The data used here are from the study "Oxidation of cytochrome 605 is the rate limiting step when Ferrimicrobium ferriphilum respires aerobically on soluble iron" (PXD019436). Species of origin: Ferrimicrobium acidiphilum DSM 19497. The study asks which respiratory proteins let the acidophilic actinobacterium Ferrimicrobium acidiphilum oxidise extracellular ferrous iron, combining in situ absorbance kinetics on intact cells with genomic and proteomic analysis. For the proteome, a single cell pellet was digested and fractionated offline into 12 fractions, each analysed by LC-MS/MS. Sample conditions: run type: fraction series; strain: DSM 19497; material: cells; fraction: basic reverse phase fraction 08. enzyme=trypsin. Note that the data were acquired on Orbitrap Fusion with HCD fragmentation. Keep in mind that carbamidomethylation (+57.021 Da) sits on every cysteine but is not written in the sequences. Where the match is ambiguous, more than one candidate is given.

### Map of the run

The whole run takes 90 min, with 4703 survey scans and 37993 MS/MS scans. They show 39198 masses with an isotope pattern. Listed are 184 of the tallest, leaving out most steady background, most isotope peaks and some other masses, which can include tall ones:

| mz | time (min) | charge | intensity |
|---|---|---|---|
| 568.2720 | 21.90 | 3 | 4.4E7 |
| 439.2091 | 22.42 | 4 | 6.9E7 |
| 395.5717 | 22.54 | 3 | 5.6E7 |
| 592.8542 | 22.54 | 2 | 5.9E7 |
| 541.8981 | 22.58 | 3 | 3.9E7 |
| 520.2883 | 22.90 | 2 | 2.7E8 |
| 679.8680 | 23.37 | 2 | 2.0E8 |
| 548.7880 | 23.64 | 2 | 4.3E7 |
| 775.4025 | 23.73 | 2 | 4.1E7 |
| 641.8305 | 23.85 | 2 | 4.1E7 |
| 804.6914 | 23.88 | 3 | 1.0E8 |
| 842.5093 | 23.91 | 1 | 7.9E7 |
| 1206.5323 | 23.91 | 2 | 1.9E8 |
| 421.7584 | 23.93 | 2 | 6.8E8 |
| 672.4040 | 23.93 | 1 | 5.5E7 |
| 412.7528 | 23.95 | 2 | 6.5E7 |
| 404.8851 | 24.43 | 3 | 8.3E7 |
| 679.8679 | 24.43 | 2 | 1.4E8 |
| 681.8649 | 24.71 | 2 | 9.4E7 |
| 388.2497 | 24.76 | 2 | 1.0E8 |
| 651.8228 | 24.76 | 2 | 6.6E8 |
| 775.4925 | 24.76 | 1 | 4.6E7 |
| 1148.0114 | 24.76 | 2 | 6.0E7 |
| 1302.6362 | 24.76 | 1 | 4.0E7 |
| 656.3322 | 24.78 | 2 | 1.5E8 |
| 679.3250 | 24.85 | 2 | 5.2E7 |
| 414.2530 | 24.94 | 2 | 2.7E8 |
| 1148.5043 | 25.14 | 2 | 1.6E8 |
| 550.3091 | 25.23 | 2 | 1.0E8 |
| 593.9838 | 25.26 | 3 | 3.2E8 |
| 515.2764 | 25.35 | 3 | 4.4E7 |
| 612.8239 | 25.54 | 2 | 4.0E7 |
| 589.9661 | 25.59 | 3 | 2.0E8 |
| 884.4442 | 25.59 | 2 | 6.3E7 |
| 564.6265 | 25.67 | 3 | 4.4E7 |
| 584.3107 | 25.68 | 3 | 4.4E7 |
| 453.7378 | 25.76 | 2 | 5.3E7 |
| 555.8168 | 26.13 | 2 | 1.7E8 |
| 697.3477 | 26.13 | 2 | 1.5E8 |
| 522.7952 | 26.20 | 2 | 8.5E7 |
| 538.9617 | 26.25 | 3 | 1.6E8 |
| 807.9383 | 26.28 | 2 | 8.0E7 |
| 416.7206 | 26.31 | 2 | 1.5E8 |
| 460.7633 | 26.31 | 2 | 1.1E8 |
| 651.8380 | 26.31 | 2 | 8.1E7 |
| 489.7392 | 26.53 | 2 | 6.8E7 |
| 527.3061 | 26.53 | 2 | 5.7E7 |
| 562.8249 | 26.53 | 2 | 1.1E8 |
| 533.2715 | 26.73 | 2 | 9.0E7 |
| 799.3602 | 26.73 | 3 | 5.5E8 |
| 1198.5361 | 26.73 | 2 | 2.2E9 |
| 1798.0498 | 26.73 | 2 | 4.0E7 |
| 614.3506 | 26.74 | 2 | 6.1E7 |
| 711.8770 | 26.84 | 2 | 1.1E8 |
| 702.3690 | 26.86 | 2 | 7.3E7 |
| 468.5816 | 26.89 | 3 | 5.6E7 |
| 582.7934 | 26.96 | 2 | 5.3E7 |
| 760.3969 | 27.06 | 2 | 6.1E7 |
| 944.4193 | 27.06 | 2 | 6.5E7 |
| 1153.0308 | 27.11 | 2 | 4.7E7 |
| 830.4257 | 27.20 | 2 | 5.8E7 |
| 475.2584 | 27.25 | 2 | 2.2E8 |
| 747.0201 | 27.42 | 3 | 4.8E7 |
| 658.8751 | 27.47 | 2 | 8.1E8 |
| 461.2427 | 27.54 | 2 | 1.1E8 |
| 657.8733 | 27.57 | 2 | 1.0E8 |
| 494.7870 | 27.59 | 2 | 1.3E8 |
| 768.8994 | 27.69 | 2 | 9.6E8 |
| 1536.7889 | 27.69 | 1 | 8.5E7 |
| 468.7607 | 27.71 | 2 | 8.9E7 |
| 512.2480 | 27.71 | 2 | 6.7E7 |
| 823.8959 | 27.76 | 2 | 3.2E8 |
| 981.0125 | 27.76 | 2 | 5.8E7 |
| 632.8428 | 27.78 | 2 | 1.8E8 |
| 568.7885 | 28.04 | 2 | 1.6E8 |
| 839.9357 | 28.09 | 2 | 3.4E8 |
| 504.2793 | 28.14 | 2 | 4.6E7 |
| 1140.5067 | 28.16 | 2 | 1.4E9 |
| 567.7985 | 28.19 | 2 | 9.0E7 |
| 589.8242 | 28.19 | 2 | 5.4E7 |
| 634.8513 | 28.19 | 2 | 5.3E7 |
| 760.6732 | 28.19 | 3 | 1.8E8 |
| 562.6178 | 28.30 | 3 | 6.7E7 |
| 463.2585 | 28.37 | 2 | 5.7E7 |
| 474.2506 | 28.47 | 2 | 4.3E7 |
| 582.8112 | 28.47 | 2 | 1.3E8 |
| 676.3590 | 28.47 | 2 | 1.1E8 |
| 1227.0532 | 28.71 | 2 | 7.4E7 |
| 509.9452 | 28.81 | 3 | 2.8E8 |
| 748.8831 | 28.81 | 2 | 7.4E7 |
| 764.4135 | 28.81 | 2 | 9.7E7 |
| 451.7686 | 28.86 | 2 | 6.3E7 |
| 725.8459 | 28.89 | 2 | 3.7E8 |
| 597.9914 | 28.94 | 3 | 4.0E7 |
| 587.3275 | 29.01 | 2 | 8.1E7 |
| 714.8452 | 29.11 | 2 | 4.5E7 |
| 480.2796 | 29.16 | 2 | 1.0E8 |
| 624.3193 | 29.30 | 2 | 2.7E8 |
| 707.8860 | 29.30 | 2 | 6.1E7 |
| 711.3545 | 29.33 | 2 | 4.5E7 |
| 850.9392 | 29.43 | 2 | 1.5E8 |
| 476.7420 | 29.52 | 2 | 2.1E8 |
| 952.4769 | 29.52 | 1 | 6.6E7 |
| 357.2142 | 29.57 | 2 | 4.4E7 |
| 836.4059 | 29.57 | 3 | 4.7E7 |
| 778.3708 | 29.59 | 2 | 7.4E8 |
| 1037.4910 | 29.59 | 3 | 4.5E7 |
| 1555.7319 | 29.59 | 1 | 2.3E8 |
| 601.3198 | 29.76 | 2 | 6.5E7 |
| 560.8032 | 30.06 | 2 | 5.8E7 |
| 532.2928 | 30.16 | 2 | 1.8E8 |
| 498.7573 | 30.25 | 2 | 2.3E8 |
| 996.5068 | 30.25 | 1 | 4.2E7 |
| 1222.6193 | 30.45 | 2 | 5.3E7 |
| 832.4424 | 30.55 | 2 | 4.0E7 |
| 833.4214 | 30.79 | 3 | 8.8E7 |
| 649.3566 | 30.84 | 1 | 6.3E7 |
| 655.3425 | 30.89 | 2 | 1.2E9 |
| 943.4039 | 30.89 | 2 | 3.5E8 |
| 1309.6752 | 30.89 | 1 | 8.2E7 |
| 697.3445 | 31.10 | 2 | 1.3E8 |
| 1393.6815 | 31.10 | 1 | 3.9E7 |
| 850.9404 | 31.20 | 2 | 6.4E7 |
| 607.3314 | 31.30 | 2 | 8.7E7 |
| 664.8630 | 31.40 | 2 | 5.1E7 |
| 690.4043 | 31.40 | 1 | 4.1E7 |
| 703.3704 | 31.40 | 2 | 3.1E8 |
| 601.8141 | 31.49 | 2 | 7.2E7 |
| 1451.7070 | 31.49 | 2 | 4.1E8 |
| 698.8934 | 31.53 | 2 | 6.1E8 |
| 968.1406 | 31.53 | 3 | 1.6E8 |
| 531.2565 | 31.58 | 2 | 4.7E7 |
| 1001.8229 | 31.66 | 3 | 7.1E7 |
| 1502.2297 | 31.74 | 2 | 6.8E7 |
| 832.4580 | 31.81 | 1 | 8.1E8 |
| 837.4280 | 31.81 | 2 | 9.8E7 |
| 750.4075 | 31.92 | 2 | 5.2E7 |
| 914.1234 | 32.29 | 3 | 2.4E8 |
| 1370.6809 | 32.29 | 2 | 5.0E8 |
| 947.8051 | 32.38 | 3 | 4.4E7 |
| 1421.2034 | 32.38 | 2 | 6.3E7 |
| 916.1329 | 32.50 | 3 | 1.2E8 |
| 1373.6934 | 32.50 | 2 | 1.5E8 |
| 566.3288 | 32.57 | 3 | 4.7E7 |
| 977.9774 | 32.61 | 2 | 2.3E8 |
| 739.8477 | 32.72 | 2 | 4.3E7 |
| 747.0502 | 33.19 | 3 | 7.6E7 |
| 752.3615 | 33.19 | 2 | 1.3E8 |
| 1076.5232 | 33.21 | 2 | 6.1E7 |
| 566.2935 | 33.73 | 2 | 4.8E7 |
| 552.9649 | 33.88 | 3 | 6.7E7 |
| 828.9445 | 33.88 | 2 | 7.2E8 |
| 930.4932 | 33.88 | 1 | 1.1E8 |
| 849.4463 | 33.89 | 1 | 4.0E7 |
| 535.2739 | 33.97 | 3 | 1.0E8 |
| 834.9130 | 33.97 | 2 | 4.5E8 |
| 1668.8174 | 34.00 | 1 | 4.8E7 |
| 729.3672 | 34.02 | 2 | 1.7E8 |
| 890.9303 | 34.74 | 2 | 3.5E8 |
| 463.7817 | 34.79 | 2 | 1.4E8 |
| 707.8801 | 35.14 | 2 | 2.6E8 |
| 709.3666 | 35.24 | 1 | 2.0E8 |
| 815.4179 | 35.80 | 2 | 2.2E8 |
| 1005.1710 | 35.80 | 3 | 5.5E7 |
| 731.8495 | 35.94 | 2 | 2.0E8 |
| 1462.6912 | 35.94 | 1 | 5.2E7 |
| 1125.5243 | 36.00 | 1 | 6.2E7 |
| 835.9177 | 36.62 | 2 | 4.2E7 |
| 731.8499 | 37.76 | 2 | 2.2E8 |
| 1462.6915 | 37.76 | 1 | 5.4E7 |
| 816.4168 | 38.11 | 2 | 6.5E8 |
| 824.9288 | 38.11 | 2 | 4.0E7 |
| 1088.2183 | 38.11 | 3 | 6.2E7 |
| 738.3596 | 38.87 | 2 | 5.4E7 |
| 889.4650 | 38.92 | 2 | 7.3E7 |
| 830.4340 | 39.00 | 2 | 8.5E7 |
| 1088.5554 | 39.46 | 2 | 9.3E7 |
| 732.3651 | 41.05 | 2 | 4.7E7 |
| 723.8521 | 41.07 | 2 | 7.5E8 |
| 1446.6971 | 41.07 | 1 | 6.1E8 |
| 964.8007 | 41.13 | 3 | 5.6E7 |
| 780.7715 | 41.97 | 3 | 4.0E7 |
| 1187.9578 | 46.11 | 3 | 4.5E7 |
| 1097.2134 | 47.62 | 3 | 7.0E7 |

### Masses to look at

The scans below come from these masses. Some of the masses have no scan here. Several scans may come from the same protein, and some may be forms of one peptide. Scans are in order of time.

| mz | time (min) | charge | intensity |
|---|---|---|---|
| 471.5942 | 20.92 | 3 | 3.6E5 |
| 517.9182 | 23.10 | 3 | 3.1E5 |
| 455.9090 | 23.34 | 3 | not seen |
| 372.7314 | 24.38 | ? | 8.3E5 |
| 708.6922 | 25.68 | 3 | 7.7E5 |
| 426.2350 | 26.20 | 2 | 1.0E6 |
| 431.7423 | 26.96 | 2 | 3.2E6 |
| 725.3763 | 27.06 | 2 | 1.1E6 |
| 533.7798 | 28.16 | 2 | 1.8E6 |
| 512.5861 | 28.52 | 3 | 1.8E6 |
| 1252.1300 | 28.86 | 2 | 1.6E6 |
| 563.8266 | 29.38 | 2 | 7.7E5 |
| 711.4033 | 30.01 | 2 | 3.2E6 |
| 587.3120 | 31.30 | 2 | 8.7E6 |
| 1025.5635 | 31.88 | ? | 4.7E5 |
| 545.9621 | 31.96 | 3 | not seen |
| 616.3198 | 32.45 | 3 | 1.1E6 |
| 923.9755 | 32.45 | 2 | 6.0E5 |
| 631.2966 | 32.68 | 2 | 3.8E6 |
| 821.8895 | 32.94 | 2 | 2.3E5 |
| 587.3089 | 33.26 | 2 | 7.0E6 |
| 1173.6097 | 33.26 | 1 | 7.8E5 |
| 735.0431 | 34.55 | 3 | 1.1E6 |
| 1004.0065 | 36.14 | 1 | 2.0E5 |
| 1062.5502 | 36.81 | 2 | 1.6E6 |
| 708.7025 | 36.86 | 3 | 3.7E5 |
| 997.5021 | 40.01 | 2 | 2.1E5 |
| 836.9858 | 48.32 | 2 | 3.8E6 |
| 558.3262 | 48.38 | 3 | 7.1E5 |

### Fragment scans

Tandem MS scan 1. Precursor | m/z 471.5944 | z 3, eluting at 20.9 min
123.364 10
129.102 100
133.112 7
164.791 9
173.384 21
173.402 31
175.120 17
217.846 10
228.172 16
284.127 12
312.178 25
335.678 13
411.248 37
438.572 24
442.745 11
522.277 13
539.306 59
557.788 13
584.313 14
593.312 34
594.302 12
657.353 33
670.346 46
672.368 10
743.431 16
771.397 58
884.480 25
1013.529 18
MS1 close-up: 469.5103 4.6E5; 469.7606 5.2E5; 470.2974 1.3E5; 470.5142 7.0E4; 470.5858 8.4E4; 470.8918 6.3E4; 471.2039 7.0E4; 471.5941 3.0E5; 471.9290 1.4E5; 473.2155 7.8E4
Ranked matches:
  VKATELTMQVHR [very high]
Source protein: ATP-dependent Clp protease adapter protein ClpS (clpS, A0A0D8FTN3)
Interpreted peaks:
175.120 y_1
228.172 b_2
312.178 y_2
335.678 y_5++
411.248 y_3
438.572 y_11+++
442.745 y_7++
522.277 y_4-NH3
539.306 y_4
557.788 y_9++
593.312 y_10++
657.353 y_11++
670.346 y_5
743.431 b_7
771.397 y_6
884.480 y_7
1013.529 y_8

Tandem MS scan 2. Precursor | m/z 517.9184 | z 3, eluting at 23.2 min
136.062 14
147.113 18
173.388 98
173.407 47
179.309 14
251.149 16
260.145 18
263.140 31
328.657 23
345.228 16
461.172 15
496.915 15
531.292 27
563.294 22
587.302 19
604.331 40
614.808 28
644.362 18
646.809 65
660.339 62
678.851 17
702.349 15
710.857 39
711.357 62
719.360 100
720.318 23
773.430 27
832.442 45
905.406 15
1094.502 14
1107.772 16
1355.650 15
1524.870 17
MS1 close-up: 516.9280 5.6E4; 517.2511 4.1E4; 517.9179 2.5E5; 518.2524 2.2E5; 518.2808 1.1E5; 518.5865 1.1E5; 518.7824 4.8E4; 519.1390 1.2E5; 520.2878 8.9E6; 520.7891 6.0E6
Ranked matches:
  MKPTDM(ox)LDQESLK [very high]
Source protein: Large ribosomal subunit protein bL19 (rplS, A0A0D8FVM7)
Interpreted peaks:
147.113 y_1
260.145 b_2
461.172 internal PTDM(ox)
587.302 y_5-NH3
604.331 y_5
614.808 y_11-CH4SO++
646.809 y_11++
702.349 y_12-NH3++
710.857 y_12++
711.357 y_12++ isotope
719.360 y_6
720.318 b_6
832.442 y_7
1094.502 y_9

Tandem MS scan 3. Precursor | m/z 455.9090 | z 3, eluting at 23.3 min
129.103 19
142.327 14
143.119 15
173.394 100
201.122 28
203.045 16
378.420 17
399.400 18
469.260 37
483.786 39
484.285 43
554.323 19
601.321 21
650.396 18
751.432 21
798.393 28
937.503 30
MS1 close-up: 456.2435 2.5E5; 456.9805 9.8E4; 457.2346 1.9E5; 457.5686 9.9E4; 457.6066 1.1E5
Ranked matches:
  NGSGLGETFTVRK [high]
Source protein: Large ribosomal subunit protein bL19 (rplS, A0A0D8FVM7)
Interpreted peaks:
129.103 y_1-H2O
469.260 y_8++
650.396 y_5
751.432 y_6
937.503 y_8

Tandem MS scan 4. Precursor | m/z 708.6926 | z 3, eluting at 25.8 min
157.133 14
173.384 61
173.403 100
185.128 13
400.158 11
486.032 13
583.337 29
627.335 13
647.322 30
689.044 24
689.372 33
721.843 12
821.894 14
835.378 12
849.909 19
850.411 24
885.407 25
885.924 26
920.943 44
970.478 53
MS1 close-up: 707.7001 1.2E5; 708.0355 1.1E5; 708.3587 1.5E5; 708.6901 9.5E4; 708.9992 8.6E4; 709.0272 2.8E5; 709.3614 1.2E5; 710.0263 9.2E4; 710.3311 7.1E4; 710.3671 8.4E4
Ranked matches:
  AIVAAGAREDMENNVASLHR [high]
Source protein: ATP-dependent Clp protease adapter protein ClpS (clpS, A0A0D8FTN3)
Interpreted peaks:
157.133 a_2
185.128 b_2
583.337 y_5
647.322 y_18+++
721.843 b_14++
849.909 y_15++
850.411 b_17++
920.943 y_17++
970.478 y_18++

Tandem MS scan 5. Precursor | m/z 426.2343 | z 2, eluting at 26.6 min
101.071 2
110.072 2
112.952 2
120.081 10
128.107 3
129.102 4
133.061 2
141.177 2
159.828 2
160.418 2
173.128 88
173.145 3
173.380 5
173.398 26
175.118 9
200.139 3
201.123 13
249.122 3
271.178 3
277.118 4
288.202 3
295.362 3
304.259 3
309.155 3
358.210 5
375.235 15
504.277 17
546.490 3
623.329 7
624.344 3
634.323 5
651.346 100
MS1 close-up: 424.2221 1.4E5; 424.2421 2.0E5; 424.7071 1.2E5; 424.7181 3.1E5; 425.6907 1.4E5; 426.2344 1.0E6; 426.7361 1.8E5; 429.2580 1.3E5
Ranked matches:
  TVFESLR [very high]
Source protein: DNA polymerase I (polA, A0A0D8FRM4)
Interpreted peaks:
120.081 immonium F
173.128 a_2
175.118 y_1
201.123 b_2
249.122 internal FE-CO
271.178 y_2-NH3
277.118 internal FE
288.202 y_2
358.210 y_3-NH3
375.235 y_3
504.277 y_4
634.323 y_5-NH3
651.346 y_5

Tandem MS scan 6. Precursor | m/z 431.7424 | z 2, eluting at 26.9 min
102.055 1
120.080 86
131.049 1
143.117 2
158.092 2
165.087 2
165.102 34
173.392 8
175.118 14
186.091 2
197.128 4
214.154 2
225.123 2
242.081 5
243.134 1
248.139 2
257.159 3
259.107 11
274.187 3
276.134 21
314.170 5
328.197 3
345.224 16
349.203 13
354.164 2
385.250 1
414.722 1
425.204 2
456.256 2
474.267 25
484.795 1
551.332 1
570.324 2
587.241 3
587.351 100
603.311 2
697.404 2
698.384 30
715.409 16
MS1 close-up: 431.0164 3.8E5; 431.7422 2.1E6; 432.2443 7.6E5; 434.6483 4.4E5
Ranked matches:
  FQLEAVR [very high]
Source protein: DNA polymerase I (polA, A0A0D8FRM4)
Interpreted peaks:
102.055 immonium E
120.080 immonium F
158.092 y_1-NH3
175.118 y_1
225.123 internal LE-H2O
243.134 internal LE
248.139 a_2
257.159 y_2-NH3
259.107 b_2-NH3
274.187 y_2
276.134 b_2
314.170 internal LEA
328.197 y_3-NH3
345.224 y_3
349.203 y_6-H2O++
456.256 y_4-H2O
474.267 y_4
570.324 y_5-NH3
587.351 y_5
697.404 y_6-H2O
698.384 y_6-NH3
715.409 y_6

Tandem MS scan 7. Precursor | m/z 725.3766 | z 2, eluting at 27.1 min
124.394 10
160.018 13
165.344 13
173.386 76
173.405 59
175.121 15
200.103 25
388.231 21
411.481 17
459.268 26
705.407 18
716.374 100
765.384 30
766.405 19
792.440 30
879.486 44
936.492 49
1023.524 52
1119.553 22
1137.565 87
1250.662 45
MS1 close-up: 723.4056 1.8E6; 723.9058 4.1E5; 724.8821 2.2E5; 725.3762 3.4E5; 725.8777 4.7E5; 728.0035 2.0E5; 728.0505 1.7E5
Ranked matches:
  QALNSGSSFVAAAAR [very high]
Source protein: DNA polymerase I (polA, A0A0D8FRM4)
Interpreted peaks:
175.121 y_1
200.103 b_2
388.231 y_4
459.268 y_5
705.407 y_7
716.374 p-H2O++
792.440 y_8
936.492 y_10
1023.524 y_11
1119.553 y_12-H2O
1137.565 y_12
1250.662 y_13

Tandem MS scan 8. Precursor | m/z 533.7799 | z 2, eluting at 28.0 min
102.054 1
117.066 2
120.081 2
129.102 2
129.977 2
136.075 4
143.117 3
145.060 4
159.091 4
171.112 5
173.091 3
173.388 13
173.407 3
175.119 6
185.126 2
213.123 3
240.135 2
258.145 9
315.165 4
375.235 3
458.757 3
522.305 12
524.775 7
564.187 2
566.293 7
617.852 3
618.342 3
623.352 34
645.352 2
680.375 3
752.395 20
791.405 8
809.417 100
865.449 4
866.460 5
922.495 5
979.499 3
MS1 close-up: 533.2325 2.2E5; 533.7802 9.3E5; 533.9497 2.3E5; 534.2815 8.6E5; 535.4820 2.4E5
Ranked matches:
  SGLGETFTVR [very high]
Source protein: Large ribosomal subunit protein bL19 (rplS, A0A0D8FVM7)
Interpreted peaks:
102.054 immonium E
117.066 a_2
120.081 immonium F
143.117 internal GL-CO
145.060 b_2
171.112 internal GL
175.119 y_1
240.135 b_3-H2O
258.145 b_3
315.165 b_4
375.235 y_3
522.305 y_4
524.775 p-H2O++
623.352 y_5
752.395 y_6
791.405 y_7-H2O
809.417 y_7
922.495 y_8

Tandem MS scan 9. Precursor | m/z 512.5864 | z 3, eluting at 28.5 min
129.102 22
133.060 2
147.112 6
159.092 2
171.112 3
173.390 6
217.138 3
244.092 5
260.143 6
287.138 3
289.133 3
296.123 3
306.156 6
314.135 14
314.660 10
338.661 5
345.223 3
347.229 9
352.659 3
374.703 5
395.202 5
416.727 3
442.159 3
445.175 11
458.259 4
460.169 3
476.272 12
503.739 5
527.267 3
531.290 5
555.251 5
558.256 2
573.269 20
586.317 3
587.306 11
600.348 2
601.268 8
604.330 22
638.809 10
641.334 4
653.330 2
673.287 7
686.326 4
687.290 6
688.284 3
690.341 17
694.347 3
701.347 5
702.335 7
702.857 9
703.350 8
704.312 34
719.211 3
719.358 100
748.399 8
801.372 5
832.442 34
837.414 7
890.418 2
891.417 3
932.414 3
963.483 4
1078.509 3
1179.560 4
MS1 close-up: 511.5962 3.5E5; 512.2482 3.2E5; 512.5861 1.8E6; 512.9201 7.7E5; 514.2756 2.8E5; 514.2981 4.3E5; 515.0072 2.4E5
Compared with scan 2, the neutral mass is about 16.00 Da lighter. Shared peaks include scan 2's b_2, y_1, y_5, y_6 and y_7. Shifted by that mass, divided by the ion's charge: that scan's b_6 to 704.312, y_9 to 1078.509, y_11++ to 638.809, y_12++ to 702.857.
Ranked matches:
  MKPTDMLDQESLK [very high]
Source protein: Large ribosomal subunit protein bL19 (rplS, A0A0D8FVM7)
Interpreted peaks:
129.102 y_1-H2O
147.112 y_1
244.092 internal DQ
260.143 b_2
287.138 b_5++
296.123 internal PTD-H2O
314.135 internal PTD
347.229 y_3
352.659 b_6++
416.727 y_7++
445.175 internal PTDM
458.259 y_4-H2O
460.169 internal DQES
476.272 y_4
558.256 internal PTDML
573.269 b_5
586.317 y_5-H2O
587.306 y_5-NH3
604.330 y_5
638.809 y_11++
673.287 internal PTDMLD
687.290 b_6-NH3
694.347 y_12-NH3++
701.347 y_6-H2O
702.335 y_6-NH3
702.857 y_12++
704.312 b_6
719.358 y_6
832.442 y_7
932.414 b_8
963.483 y_8
1078.509 y_9
1179.560 y_10

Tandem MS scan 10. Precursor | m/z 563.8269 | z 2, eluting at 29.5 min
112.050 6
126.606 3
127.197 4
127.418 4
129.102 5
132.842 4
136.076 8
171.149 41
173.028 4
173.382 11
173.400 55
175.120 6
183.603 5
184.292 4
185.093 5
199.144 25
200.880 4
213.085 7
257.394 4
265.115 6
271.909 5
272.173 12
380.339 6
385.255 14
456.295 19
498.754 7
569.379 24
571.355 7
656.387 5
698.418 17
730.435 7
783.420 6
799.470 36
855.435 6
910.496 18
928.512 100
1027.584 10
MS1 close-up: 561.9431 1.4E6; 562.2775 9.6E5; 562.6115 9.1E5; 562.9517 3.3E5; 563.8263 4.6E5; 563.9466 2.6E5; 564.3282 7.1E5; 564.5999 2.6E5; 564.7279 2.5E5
Ranked matches:
  VVETELALPR [very high]
Source protein: Caffeine dehydrogenase subunit alpha (cdhA, A0A0D8FVF0)
Interpreted peaks:
171.149 a_2
175.120 y_1
199.144 b_2
272.173 y_2
385.255 y_3
456.295 y_4
569.379 y_5
698.418 y_6
799.470 y_7
910.496 y_8-H2O
928.512 y_8
1027.584 y_9

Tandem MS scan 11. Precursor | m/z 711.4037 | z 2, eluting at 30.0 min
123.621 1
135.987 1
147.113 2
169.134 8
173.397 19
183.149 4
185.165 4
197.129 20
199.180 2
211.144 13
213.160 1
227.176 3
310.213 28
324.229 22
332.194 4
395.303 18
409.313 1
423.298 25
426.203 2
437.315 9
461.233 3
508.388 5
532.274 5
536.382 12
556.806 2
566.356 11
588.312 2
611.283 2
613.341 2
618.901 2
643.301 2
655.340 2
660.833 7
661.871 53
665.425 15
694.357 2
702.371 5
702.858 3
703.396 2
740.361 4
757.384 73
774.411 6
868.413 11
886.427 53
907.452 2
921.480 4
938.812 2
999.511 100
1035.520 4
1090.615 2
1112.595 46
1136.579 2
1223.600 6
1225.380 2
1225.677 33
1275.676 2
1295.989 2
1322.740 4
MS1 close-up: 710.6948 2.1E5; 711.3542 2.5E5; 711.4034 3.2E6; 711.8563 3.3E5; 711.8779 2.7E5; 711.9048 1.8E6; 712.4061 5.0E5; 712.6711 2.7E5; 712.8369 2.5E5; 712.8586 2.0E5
Ranked matches:
  VPLIIEPQAENAK [very high]
Source protein: Riboflavin biosynthesis protein RibBA (ribBA, A0A0D8FSS6)
Interpreted peaks:
147.113 y_1
169.134 a_2
183.149 internal PL-CO
197.129 b_2
199.180 internal LI-CO
211.144 internal PL
227.176 internal LI
310.213 b_3
324.229 internal PLI
332.194 y_3
395.303 a_4
423.298 b_4
437.315 internal PLII
461.233 y_4
508.388 a_5
532.274 y_5
536.382 b_5
556.806 y_10++
566.356 internal PLIIE
611.283 internal PQAENA
613.341 y_11++
643.301 y_6-NH3
661.871 y_12++
665.425 b_6
740.361 y_7-NH3
757.384 y_7
868.413 y_8-H2O
886.427 y_8
999.511 y_9
1090.615 b_10
1112.595 y_10
1225.677 y_11
1322.740 y_12

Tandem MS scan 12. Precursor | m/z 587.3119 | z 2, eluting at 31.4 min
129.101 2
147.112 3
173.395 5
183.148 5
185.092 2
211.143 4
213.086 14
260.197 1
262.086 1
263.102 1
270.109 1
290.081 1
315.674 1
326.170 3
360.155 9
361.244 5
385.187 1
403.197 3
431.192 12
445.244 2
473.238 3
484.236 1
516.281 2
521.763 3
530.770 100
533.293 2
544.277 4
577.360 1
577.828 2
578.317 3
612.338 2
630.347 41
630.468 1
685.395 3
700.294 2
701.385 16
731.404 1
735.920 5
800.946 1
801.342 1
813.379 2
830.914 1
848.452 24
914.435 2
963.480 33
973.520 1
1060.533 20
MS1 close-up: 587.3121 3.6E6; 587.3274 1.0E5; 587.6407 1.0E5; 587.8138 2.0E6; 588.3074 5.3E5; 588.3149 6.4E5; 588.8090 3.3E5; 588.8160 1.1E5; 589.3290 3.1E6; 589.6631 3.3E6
Ranked matches:
  IPDFAPGDTLK [very high]
Source protein: Large ribosomal subunit protein bL19 (rplS, A0A0D8FVM7)
Interpreted peaks:
129.101 y_1-H2O
147.112 y_1
183.148 a_2
185.092 internal PD-CO
211.143 b_2
213.086 internal PD
260.197 y_2
263.102 internal DF
270.109 internal PGD
315.674 y_6++
326.170 b_3
360.155 internal PDF
361.244 y_3
431.192 internal PDFA
445.244 a_4
473.238 b_4
516.281 a_5
521.763 y_10-H2O++
530.770 y_10++
533.293 y_5
544.277 b_5
612.338 y_6-H2O
630.347 y_6
701.385 y_7
813.379 b_8
848.452 y_8
914.435 b_9
963.480 y_9
1060.533 y_10

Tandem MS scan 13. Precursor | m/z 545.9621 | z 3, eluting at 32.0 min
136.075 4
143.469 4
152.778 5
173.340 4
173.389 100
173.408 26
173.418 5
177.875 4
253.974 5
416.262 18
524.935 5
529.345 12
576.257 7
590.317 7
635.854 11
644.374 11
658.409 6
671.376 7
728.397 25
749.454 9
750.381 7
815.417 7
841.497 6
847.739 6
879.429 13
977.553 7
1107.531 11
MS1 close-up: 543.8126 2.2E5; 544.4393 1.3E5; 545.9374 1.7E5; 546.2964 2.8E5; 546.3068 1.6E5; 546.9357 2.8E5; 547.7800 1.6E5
Ranked matches:
  LLAHAEDELDLGIAR [high]
Source protein: Antitoxin (FEAC_10760, A0A0D8FVJ7)
Interpreted peaks:
416.262 y_4
529.345 y_5
644.374 y_6
750.381 b_7
879.429 b_8
1107.531 b_10

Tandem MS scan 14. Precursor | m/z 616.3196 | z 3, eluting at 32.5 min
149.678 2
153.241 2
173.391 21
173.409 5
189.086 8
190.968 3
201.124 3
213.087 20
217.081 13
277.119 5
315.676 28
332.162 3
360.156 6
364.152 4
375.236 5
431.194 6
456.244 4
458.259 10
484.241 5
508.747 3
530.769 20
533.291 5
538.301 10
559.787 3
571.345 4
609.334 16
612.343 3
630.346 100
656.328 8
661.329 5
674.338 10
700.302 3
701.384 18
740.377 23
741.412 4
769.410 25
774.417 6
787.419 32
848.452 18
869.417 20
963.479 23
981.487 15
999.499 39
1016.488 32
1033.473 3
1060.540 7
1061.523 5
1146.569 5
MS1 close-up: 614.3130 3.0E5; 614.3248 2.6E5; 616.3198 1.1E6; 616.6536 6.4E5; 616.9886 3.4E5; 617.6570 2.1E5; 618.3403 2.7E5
Relative to scan 12, the neutral mass is about 673.33 Da heavier. Shared peaks include that scan's y_5, y_6, y_6++, y_7, y_8, y_9, y_10 and y_10++. Shifted by that mass: that scan's b_3 to 999.499 (b_9 here), b_4 to 1146.569 (b_10 here).
Ranked matches:
  ESLKTDIPDFAPGDTLK [very high]
Source protein: Large ribosomal subunit protein bL19 (rplS, A0A0D8FVM7)
Interpreted peaks:
189.086 a_2
201.124 internal SL
213.087 internal PD
217.081 b_2
315.676 y_6++
360.156 internal PDF
431.194 internal PDFA
458.259 b_4
484.241 internal PGDTL
530.769 y_10++
533.291 y_5
630.346 y_6
656.328 b_6-H2O
674.338 b_6
701.384 y_7
769.410 b_7-H2O
787.419 b_7
848.452 y_8
963.479 y_9
981.487 b_9-H2O
999.499 b_9
1060.540 y_10
1146.569 b_10

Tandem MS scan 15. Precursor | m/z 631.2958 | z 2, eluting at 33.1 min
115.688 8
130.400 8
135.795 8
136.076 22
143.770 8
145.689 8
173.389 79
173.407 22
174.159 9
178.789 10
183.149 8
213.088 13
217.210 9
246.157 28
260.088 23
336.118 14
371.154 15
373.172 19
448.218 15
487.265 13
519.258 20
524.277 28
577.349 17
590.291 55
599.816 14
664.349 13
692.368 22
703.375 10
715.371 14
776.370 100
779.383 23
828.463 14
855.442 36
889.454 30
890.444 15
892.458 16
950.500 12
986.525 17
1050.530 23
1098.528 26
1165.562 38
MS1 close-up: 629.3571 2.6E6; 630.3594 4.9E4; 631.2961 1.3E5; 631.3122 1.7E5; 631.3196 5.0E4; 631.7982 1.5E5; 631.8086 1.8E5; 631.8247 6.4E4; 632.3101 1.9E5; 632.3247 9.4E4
Ranked matches:
  YGDAYDFALAR [very high]
Source protein: Phenylserine dehydratase (psdht, A0A0D8FXN4)
Interpreted peaks:
136.076 immonium Y
246.157 y_2
336.118 b_3
577.349 y_5
692.368 y_6
855.442 y_7
1098.528 y_10
Probable second peptide in the scan: SGDLLWAASDAR, charge 2, m/z 631.31; its peaks: b_3 260.088, b_4 373.172, y_4 448.218, y_5 519.258, y_6 590.291, y_7 776.370, y_8 889.454

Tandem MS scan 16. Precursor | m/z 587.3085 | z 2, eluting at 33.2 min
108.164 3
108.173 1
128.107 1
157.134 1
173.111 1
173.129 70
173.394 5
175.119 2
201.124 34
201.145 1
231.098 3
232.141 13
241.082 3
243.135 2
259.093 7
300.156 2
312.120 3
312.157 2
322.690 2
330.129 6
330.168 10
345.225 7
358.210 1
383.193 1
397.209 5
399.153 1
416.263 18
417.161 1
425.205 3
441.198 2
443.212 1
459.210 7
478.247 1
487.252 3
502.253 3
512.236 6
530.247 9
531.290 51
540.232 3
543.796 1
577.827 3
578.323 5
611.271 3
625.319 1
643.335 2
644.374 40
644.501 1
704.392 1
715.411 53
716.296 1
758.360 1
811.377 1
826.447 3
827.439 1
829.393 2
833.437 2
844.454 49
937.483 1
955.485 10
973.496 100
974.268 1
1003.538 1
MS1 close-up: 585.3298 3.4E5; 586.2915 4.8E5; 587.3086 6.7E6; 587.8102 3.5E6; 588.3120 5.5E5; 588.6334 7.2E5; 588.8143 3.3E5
Ranked matches:
  SIEEAIDAIGR [very high]
Source protein: Riboflavin biosynthesis protein RibBA (ribBA, A0A0D8FSS6)
Interpreted peaks:
173.129 a_2
175.119 y_1
201.124 b_2
231.098 internal EE-CO
232.141 y_2
241.082 internal EE-H2O
243.135 internal IE
259.093 internal EE
300.156 internal AID
312.120 internal EEA-H2O
312.157 b_3-H2O
322.690 y_6++
330.129 internal EEA
330.168 b_3
345.225 y_3
358.210 y_7++
416.263 y_4
441.198 b_4-H2O
443.212 internal IEEA
459.210 b_4
478.247 y_9-H2O++
487.252 y_9++
502.253 a_5
512.236 b_5-H2O
530.247 b_5
531.290 y_5
543.796 y_10++
625.319 b_6-H2O
643.335 b_6
644.374 y_6
715.411 y_7
758.360 b_7
826.447 y_8-H2O
829.393 b_8
844.454 y_8
955.485 y_9-H2O
973.496 y_9

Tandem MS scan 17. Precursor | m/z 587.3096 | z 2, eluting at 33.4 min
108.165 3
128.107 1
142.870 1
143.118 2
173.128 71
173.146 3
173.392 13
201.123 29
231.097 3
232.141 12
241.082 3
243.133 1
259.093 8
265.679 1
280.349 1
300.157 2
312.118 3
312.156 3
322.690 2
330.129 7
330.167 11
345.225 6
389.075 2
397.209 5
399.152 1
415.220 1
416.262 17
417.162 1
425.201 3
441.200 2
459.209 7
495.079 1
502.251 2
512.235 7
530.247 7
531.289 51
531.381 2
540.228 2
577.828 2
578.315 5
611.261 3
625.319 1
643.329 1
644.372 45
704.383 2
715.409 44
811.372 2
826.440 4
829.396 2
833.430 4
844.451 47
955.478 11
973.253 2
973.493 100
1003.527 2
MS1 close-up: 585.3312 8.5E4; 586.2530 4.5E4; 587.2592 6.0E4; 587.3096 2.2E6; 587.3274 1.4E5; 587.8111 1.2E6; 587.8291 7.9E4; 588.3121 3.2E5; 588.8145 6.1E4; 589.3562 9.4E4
Same precursor as scan 16 and at about the same time. Shared peaks include that scan's y_3, y_4, y_5, y_6, y_6++, y_7, y_8 and y_9.
Ranked matches:
  SIEEAIDAIGR [very high]
Source protein: Riboflavin biosynthesis protein RibBA (ribBA, A0A0D8FSS6)
Interpreted peaks:
173.128 a_2
201.123 b_2
231.097 internal EE-CO
232.141 y_2
241.082 internal EE-H2O
243.133 internal IE
259.093 internal EE
300.157 internal AID
312.118 internal EEA-H2O
312.156 b_3-H2O
322.690 y_6++
330.129 internal EEA
330.167 b_3
345.225 y_3
416.262 y_4
441.200 b_4-H2O
459.209 b_4
502.251 a_5
512.235 b_5-H2O
530.247 b_5
531.289 y_5
625.319 b_6-H2O
643.329 b_6
644.372 y_6
715.409 y_7
826.440 y_8-H2O
829.396 b_8
844.451 y_8
955.478 y_9-H2O
973.493 y_9

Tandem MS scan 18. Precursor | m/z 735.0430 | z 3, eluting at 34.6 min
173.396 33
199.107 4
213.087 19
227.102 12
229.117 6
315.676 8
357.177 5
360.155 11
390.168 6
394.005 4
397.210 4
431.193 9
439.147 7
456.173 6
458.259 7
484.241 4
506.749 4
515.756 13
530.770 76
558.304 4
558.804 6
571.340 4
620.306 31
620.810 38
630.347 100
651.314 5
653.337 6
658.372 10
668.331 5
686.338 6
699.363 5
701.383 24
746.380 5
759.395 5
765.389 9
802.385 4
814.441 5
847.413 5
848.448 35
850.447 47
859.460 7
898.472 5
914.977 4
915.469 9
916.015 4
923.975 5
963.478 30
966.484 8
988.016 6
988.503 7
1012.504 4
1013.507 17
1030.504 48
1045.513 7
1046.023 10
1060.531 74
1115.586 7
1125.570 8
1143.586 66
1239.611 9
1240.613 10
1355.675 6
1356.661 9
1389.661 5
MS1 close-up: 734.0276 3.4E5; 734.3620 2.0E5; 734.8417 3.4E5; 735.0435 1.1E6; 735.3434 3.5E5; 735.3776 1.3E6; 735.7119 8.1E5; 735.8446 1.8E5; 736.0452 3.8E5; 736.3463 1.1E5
Compared with scan 14, the neutral mass is about 356.17 Da heavier. Recurring here: scan 14's y_6, y_6++, y_7, y_8, y_9, y_10 and y_10++. Moved by the same mass: that scan's b_6 to 1030.504 (b_9 here), b_7 to 1143.586 (b_10 here), b_9 to 1355.675 (b_12 here).
Ranked matches:
  LDQESLKTDIPDFAPGDTLK [very high]
Source protein: Large ribosomal subunit protein bL19 (rplS, A0A0D8FVM7)
Interpreted peaks:
213.087 internal PD
229.117 b_2
315.676 y_6++
357.177 b_3
360.155 internal PDF
431.193 internal PDFA
458.259 y_4-H2O
484.241 internal PGDTL
506.749 b_9-H2O++
515.756 b_9++
530.770 y_10++
630.347 y_6
668.331 b_6-H2O
686.338 b_6
701.383 y_7
759.395 y_14++
848.448 y_8
850.447 y_16-H2O++
859.460 y_16++
914.977 y_17-H2O++
915.469 b_8
923.975 y_17++
963.478 y_9
1012.504 b_9-H2O
1030.504 b_9
1045.513 y_19++
1046.023 y_19++ isotope
1060.531 y_10
1125.570 b_10-H2O
1143.586 b_10
1355.675 b_12

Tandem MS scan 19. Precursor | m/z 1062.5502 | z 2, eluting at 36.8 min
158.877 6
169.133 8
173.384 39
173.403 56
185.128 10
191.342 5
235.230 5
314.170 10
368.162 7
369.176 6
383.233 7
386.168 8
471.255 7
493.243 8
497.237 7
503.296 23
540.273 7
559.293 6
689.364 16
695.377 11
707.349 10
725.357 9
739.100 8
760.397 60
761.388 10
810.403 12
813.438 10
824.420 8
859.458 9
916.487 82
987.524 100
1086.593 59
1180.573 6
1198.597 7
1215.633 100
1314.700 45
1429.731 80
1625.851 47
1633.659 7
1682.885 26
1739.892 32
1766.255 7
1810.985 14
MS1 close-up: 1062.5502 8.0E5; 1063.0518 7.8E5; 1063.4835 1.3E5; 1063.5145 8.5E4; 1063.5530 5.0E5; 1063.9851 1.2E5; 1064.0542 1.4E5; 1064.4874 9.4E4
Ranked matches:
  AIEAGGPVDVEVAGVAADSLGAR [very high]
Source protein: Phenylserine dehydratase (psdht, A0A0D8FXN4)
Interpreted peaks:
185.128 b_2
314.170 b_3
369.176 internal GPVD
503.296 y_5
689.364 y_7
695.377 b_8
760.397 y_8
810.403 b_9
813.438 y_17++
859.458 y_9
916.487 y_10
987.524 y_11
1086.593 y_12
1198.597 y_13-NH3
1215.633 y_13
1314.700 y_14
1429.731 y_15
1625.851 y_17
1682.885 y_18
1739.892 y_19

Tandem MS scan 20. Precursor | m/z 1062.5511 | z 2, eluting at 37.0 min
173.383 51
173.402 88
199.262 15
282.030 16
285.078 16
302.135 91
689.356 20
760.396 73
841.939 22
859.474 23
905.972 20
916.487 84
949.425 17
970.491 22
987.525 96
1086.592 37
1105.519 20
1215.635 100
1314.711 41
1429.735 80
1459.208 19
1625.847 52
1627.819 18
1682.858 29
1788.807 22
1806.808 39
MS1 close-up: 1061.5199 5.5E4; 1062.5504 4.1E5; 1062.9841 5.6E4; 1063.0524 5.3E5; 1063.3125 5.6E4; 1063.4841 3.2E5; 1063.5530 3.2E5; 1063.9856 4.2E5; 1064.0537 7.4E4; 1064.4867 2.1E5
Same precursor as scan 19 and at about the same time. Shared peaks include scan 19's y_10, y_11, y_12, y_13, y_14, y_15, y_17 and y_18.
Ranked matches:
  AIEAGGPVDVEVAGVAADSLGAR [very high]
Source protein: Phenylserine dehydratase (psdht, A0A0D8FXN4)
Interpreted peaks:
689.356 y_7
760.396 y_8
841.939 y_18++
859.474 y_9
905.972 y_20++
916.487 y_10
970.491 y_21++
987.525 y_11
1086.592 y_12
1215.635 y_13
1314.711 y_14
1429.735 y_15
1625.847 y_17
1682.858 y_18

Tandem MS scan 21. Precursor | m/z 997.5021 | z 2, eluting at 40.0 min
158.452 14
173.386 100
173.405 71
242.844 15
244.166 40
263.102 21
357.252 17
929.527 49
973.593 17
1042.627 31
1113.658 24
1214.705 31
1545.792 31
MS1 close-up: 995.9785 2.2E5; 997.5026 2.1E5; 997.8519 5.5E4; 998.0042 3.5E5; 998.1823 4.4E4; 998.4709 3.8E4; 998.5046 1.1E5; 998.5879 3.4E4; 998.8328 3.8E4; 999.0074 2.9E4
Ranked matches:
  FDVSSDETAISSELGVIPK [high]
Source protein: DNA polymerase I (polA, A0A0D8FRM4)
Interpreted peaks:
244.166 y_2
263.102 b_2
357.252 y_3
929.527 y_9
1042.627 y_10
1113.658 y_11
1214.705 y_12
1545.792 y_15

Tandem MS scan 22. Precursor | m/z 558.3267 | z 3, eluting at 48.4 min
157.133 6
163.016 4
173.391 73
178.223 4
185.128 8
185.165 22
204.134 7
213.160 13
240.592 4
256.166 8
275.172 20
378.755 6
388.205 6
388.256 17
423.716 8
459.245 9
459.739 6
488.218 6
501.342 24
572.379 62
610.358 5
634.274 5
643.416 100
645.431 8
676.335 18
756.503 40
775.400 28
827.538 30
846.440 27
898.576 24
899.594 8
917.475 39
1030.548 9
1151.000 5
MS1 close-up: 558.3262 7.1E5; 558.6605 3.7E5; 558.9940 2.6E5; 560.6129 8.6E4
Ranked matches:
  LVGEYGGVAALAALLAGK [very high]
Source protein: Phenylserine dehydratase (psdht, A0A0D8FXN4)
Interpreted peaks:
157.133 internal AL-CO
185.128 internal AL
185.165 a_2
204.134 y_2
213.160 b_2
256.166 internal AAL
275.172 y_3
378.755 y_8++
388.256 y_4
501.342 y_5
572.379 y_6
643.416 y_7
676.335 b_7
756.503 y_8
775.400 b_8
827.538 y_9
846.440 b_9
898.576 y_10
917.475 b_10

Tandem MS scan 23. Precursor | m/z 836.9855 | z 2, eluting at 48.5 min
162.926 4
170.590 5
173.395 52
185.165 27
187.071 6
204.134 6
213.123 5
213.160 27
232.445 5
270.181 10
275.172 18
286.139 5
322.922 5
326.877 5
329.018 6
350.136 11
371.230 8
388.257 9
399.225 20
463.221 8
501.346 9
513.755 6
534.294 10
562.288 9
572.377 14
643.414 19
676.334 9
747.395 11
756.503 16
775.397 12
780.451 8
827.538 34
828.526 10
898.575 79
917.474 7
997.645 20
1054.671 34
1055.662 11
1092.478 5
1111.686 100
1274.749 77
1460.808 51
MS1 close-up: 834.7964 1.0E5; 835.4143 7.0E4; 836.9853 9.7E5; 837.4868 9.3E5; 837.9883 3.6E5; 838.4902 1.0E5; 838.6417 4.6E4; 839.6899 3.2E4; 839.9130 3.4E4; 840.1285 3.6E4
The same neutral mass as scan 22, in a different charge state and at about the same time. The peaks in common include that scan's y_3, y_4, y_5, y_6, y_7, y_8, y_9 and y_10.
Ranked matches:
  LVGEYGGVAALAALLAGK [very high]
Source protein: Phenylserine dehydratase (psdht, A0A0D8FXN4)
Interpreted peaks:
185.165 a_2
187.071 internal GE
204.134 y_2
213.160 b_2
270.181 b_3
275.172 y_3
286.139 internal VGE
350.136 internal GEY
371.230 y_4-NH3
388.257 y_4
399.225 b_4
501.346 y_5
534.294 a_5
562.288 b_5
572.377 y_6
643.414 y_7
676.334 b_7
756.503 y_8
775.397 b_8
780.451 y_17++
827.538 y_9
898.575 y_10
917.474 b_10
997.645 y_11
1054.671 y_12
1111.686 y_13
1274.749 y_14
1460.808 y_16

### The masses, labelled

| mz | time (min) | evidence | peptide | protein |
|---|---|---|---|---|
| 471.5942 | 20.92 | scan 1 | VKATELTMQVHR | clpS |
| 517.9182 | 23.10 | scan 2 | MKPTDM(ox)LDQESLK | rplS |
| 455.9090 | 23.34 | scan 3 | NGSGLGETFTVRK | rplS |
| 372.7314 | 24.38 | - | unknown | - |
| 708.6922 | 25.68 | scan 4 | AIVAAGAREDMENNVASLHR | clpS |
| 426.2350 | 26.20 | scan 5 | TVFESLR | polA |
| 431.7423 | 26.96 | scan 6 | FQLEAVR | polA |
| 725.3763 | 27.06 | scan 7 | QALNSGSSFVAAAAR | polA |
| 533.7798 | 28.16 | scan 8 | SGLGETFTVR | rplS |
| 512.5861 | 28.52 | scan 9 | MKPTDMLDQESLK | rplS |
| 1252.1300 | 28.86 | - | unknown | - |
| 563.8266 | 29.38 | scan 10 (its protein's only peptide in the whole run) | VVETELALPR | cdhA (rests on one peptide) |
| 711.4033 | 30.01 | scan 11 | VPLIIEPQAENAK | ribBA |
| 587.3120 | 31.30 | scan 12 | IPDFAPGDTLK | rplS |
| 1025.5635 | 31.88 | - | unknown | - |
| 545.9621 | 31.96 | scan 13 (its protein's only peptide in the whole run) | LLAHAEDELDLGIAR | Antitoxin (A0A0D8FVJ7) (rests on one peptide) |
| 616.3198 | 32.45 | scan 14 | ESLKTDIPDFAPGDTLK | rplS |
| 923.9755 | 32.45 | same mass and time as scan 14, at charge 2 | ESLKTDIPDFAPGDTLK | rplS |
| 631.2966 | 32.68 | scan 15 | YGDAYDFALAR | psdht |
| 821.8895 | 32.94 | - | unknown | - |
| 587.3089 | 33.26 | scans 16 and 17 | SIEEAIDAIGR | ribBA |
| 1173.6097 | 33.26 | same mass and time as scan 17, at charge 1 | SIEEAIDAIGR | ribBA |
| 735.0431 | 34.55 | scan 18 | LDQESLKTDIPDFAPGDTLK | rplS |
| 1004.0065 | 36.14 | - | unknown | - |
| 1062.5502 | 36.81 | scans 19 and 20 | AIEAGGPVDVEVAGVAADSLGAR | psdht |
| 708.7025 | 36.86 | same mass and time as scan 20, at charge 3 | AIEAGGPVDVEVAGVAADSLGAR | psdht |
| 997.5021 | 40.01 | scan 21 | FDVSSDETAISSELGVIPK | polA |
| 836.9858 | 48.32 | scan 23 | LVGEYGGVAALAALLAGK | psdht |
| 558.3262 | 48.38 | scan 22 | LVGEYGGVAALAALLAGK | psdht |

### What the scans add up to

- Scans 1 and 4: 2 peptides of ATP-dependent Clp protease adapter protein ClpS (clpS, A0A0D8FTN3). These scans cover residues 51-62 and 66-85 of its 95 residues.
- Scans 2, 3, 8, 9, 12, 14 and 18: 6 peptides of Large ribosomal subunit protein bL19 (rplS, A0A0D8FVM7). These scans cover residues 1-26 and 50-62 of its 113 residues.
- Scans 5, 6, 7 and 21: 4 peptides of DNA polymerase I (polA, A0A0D8FRM4). These scans cover residues 96-102, 292-298, 327-341 and 453-471 of its 887 residues.
- Scans 11, 16 and 17: 2 peptides of Riboflavin biosynthesis protein RibBA (ribBA, A0A0D8FSS6). These scans cover residues 5-15 and 376-388 of its 404 residues.
- Scans 15, 19, 20, 22 and 23: 3 peptides of Phenylserine dehydratase (psdht, A0A0D8FXN4). These scans cover residues 122-132, 207-229 and 267-284 of its 316 residues.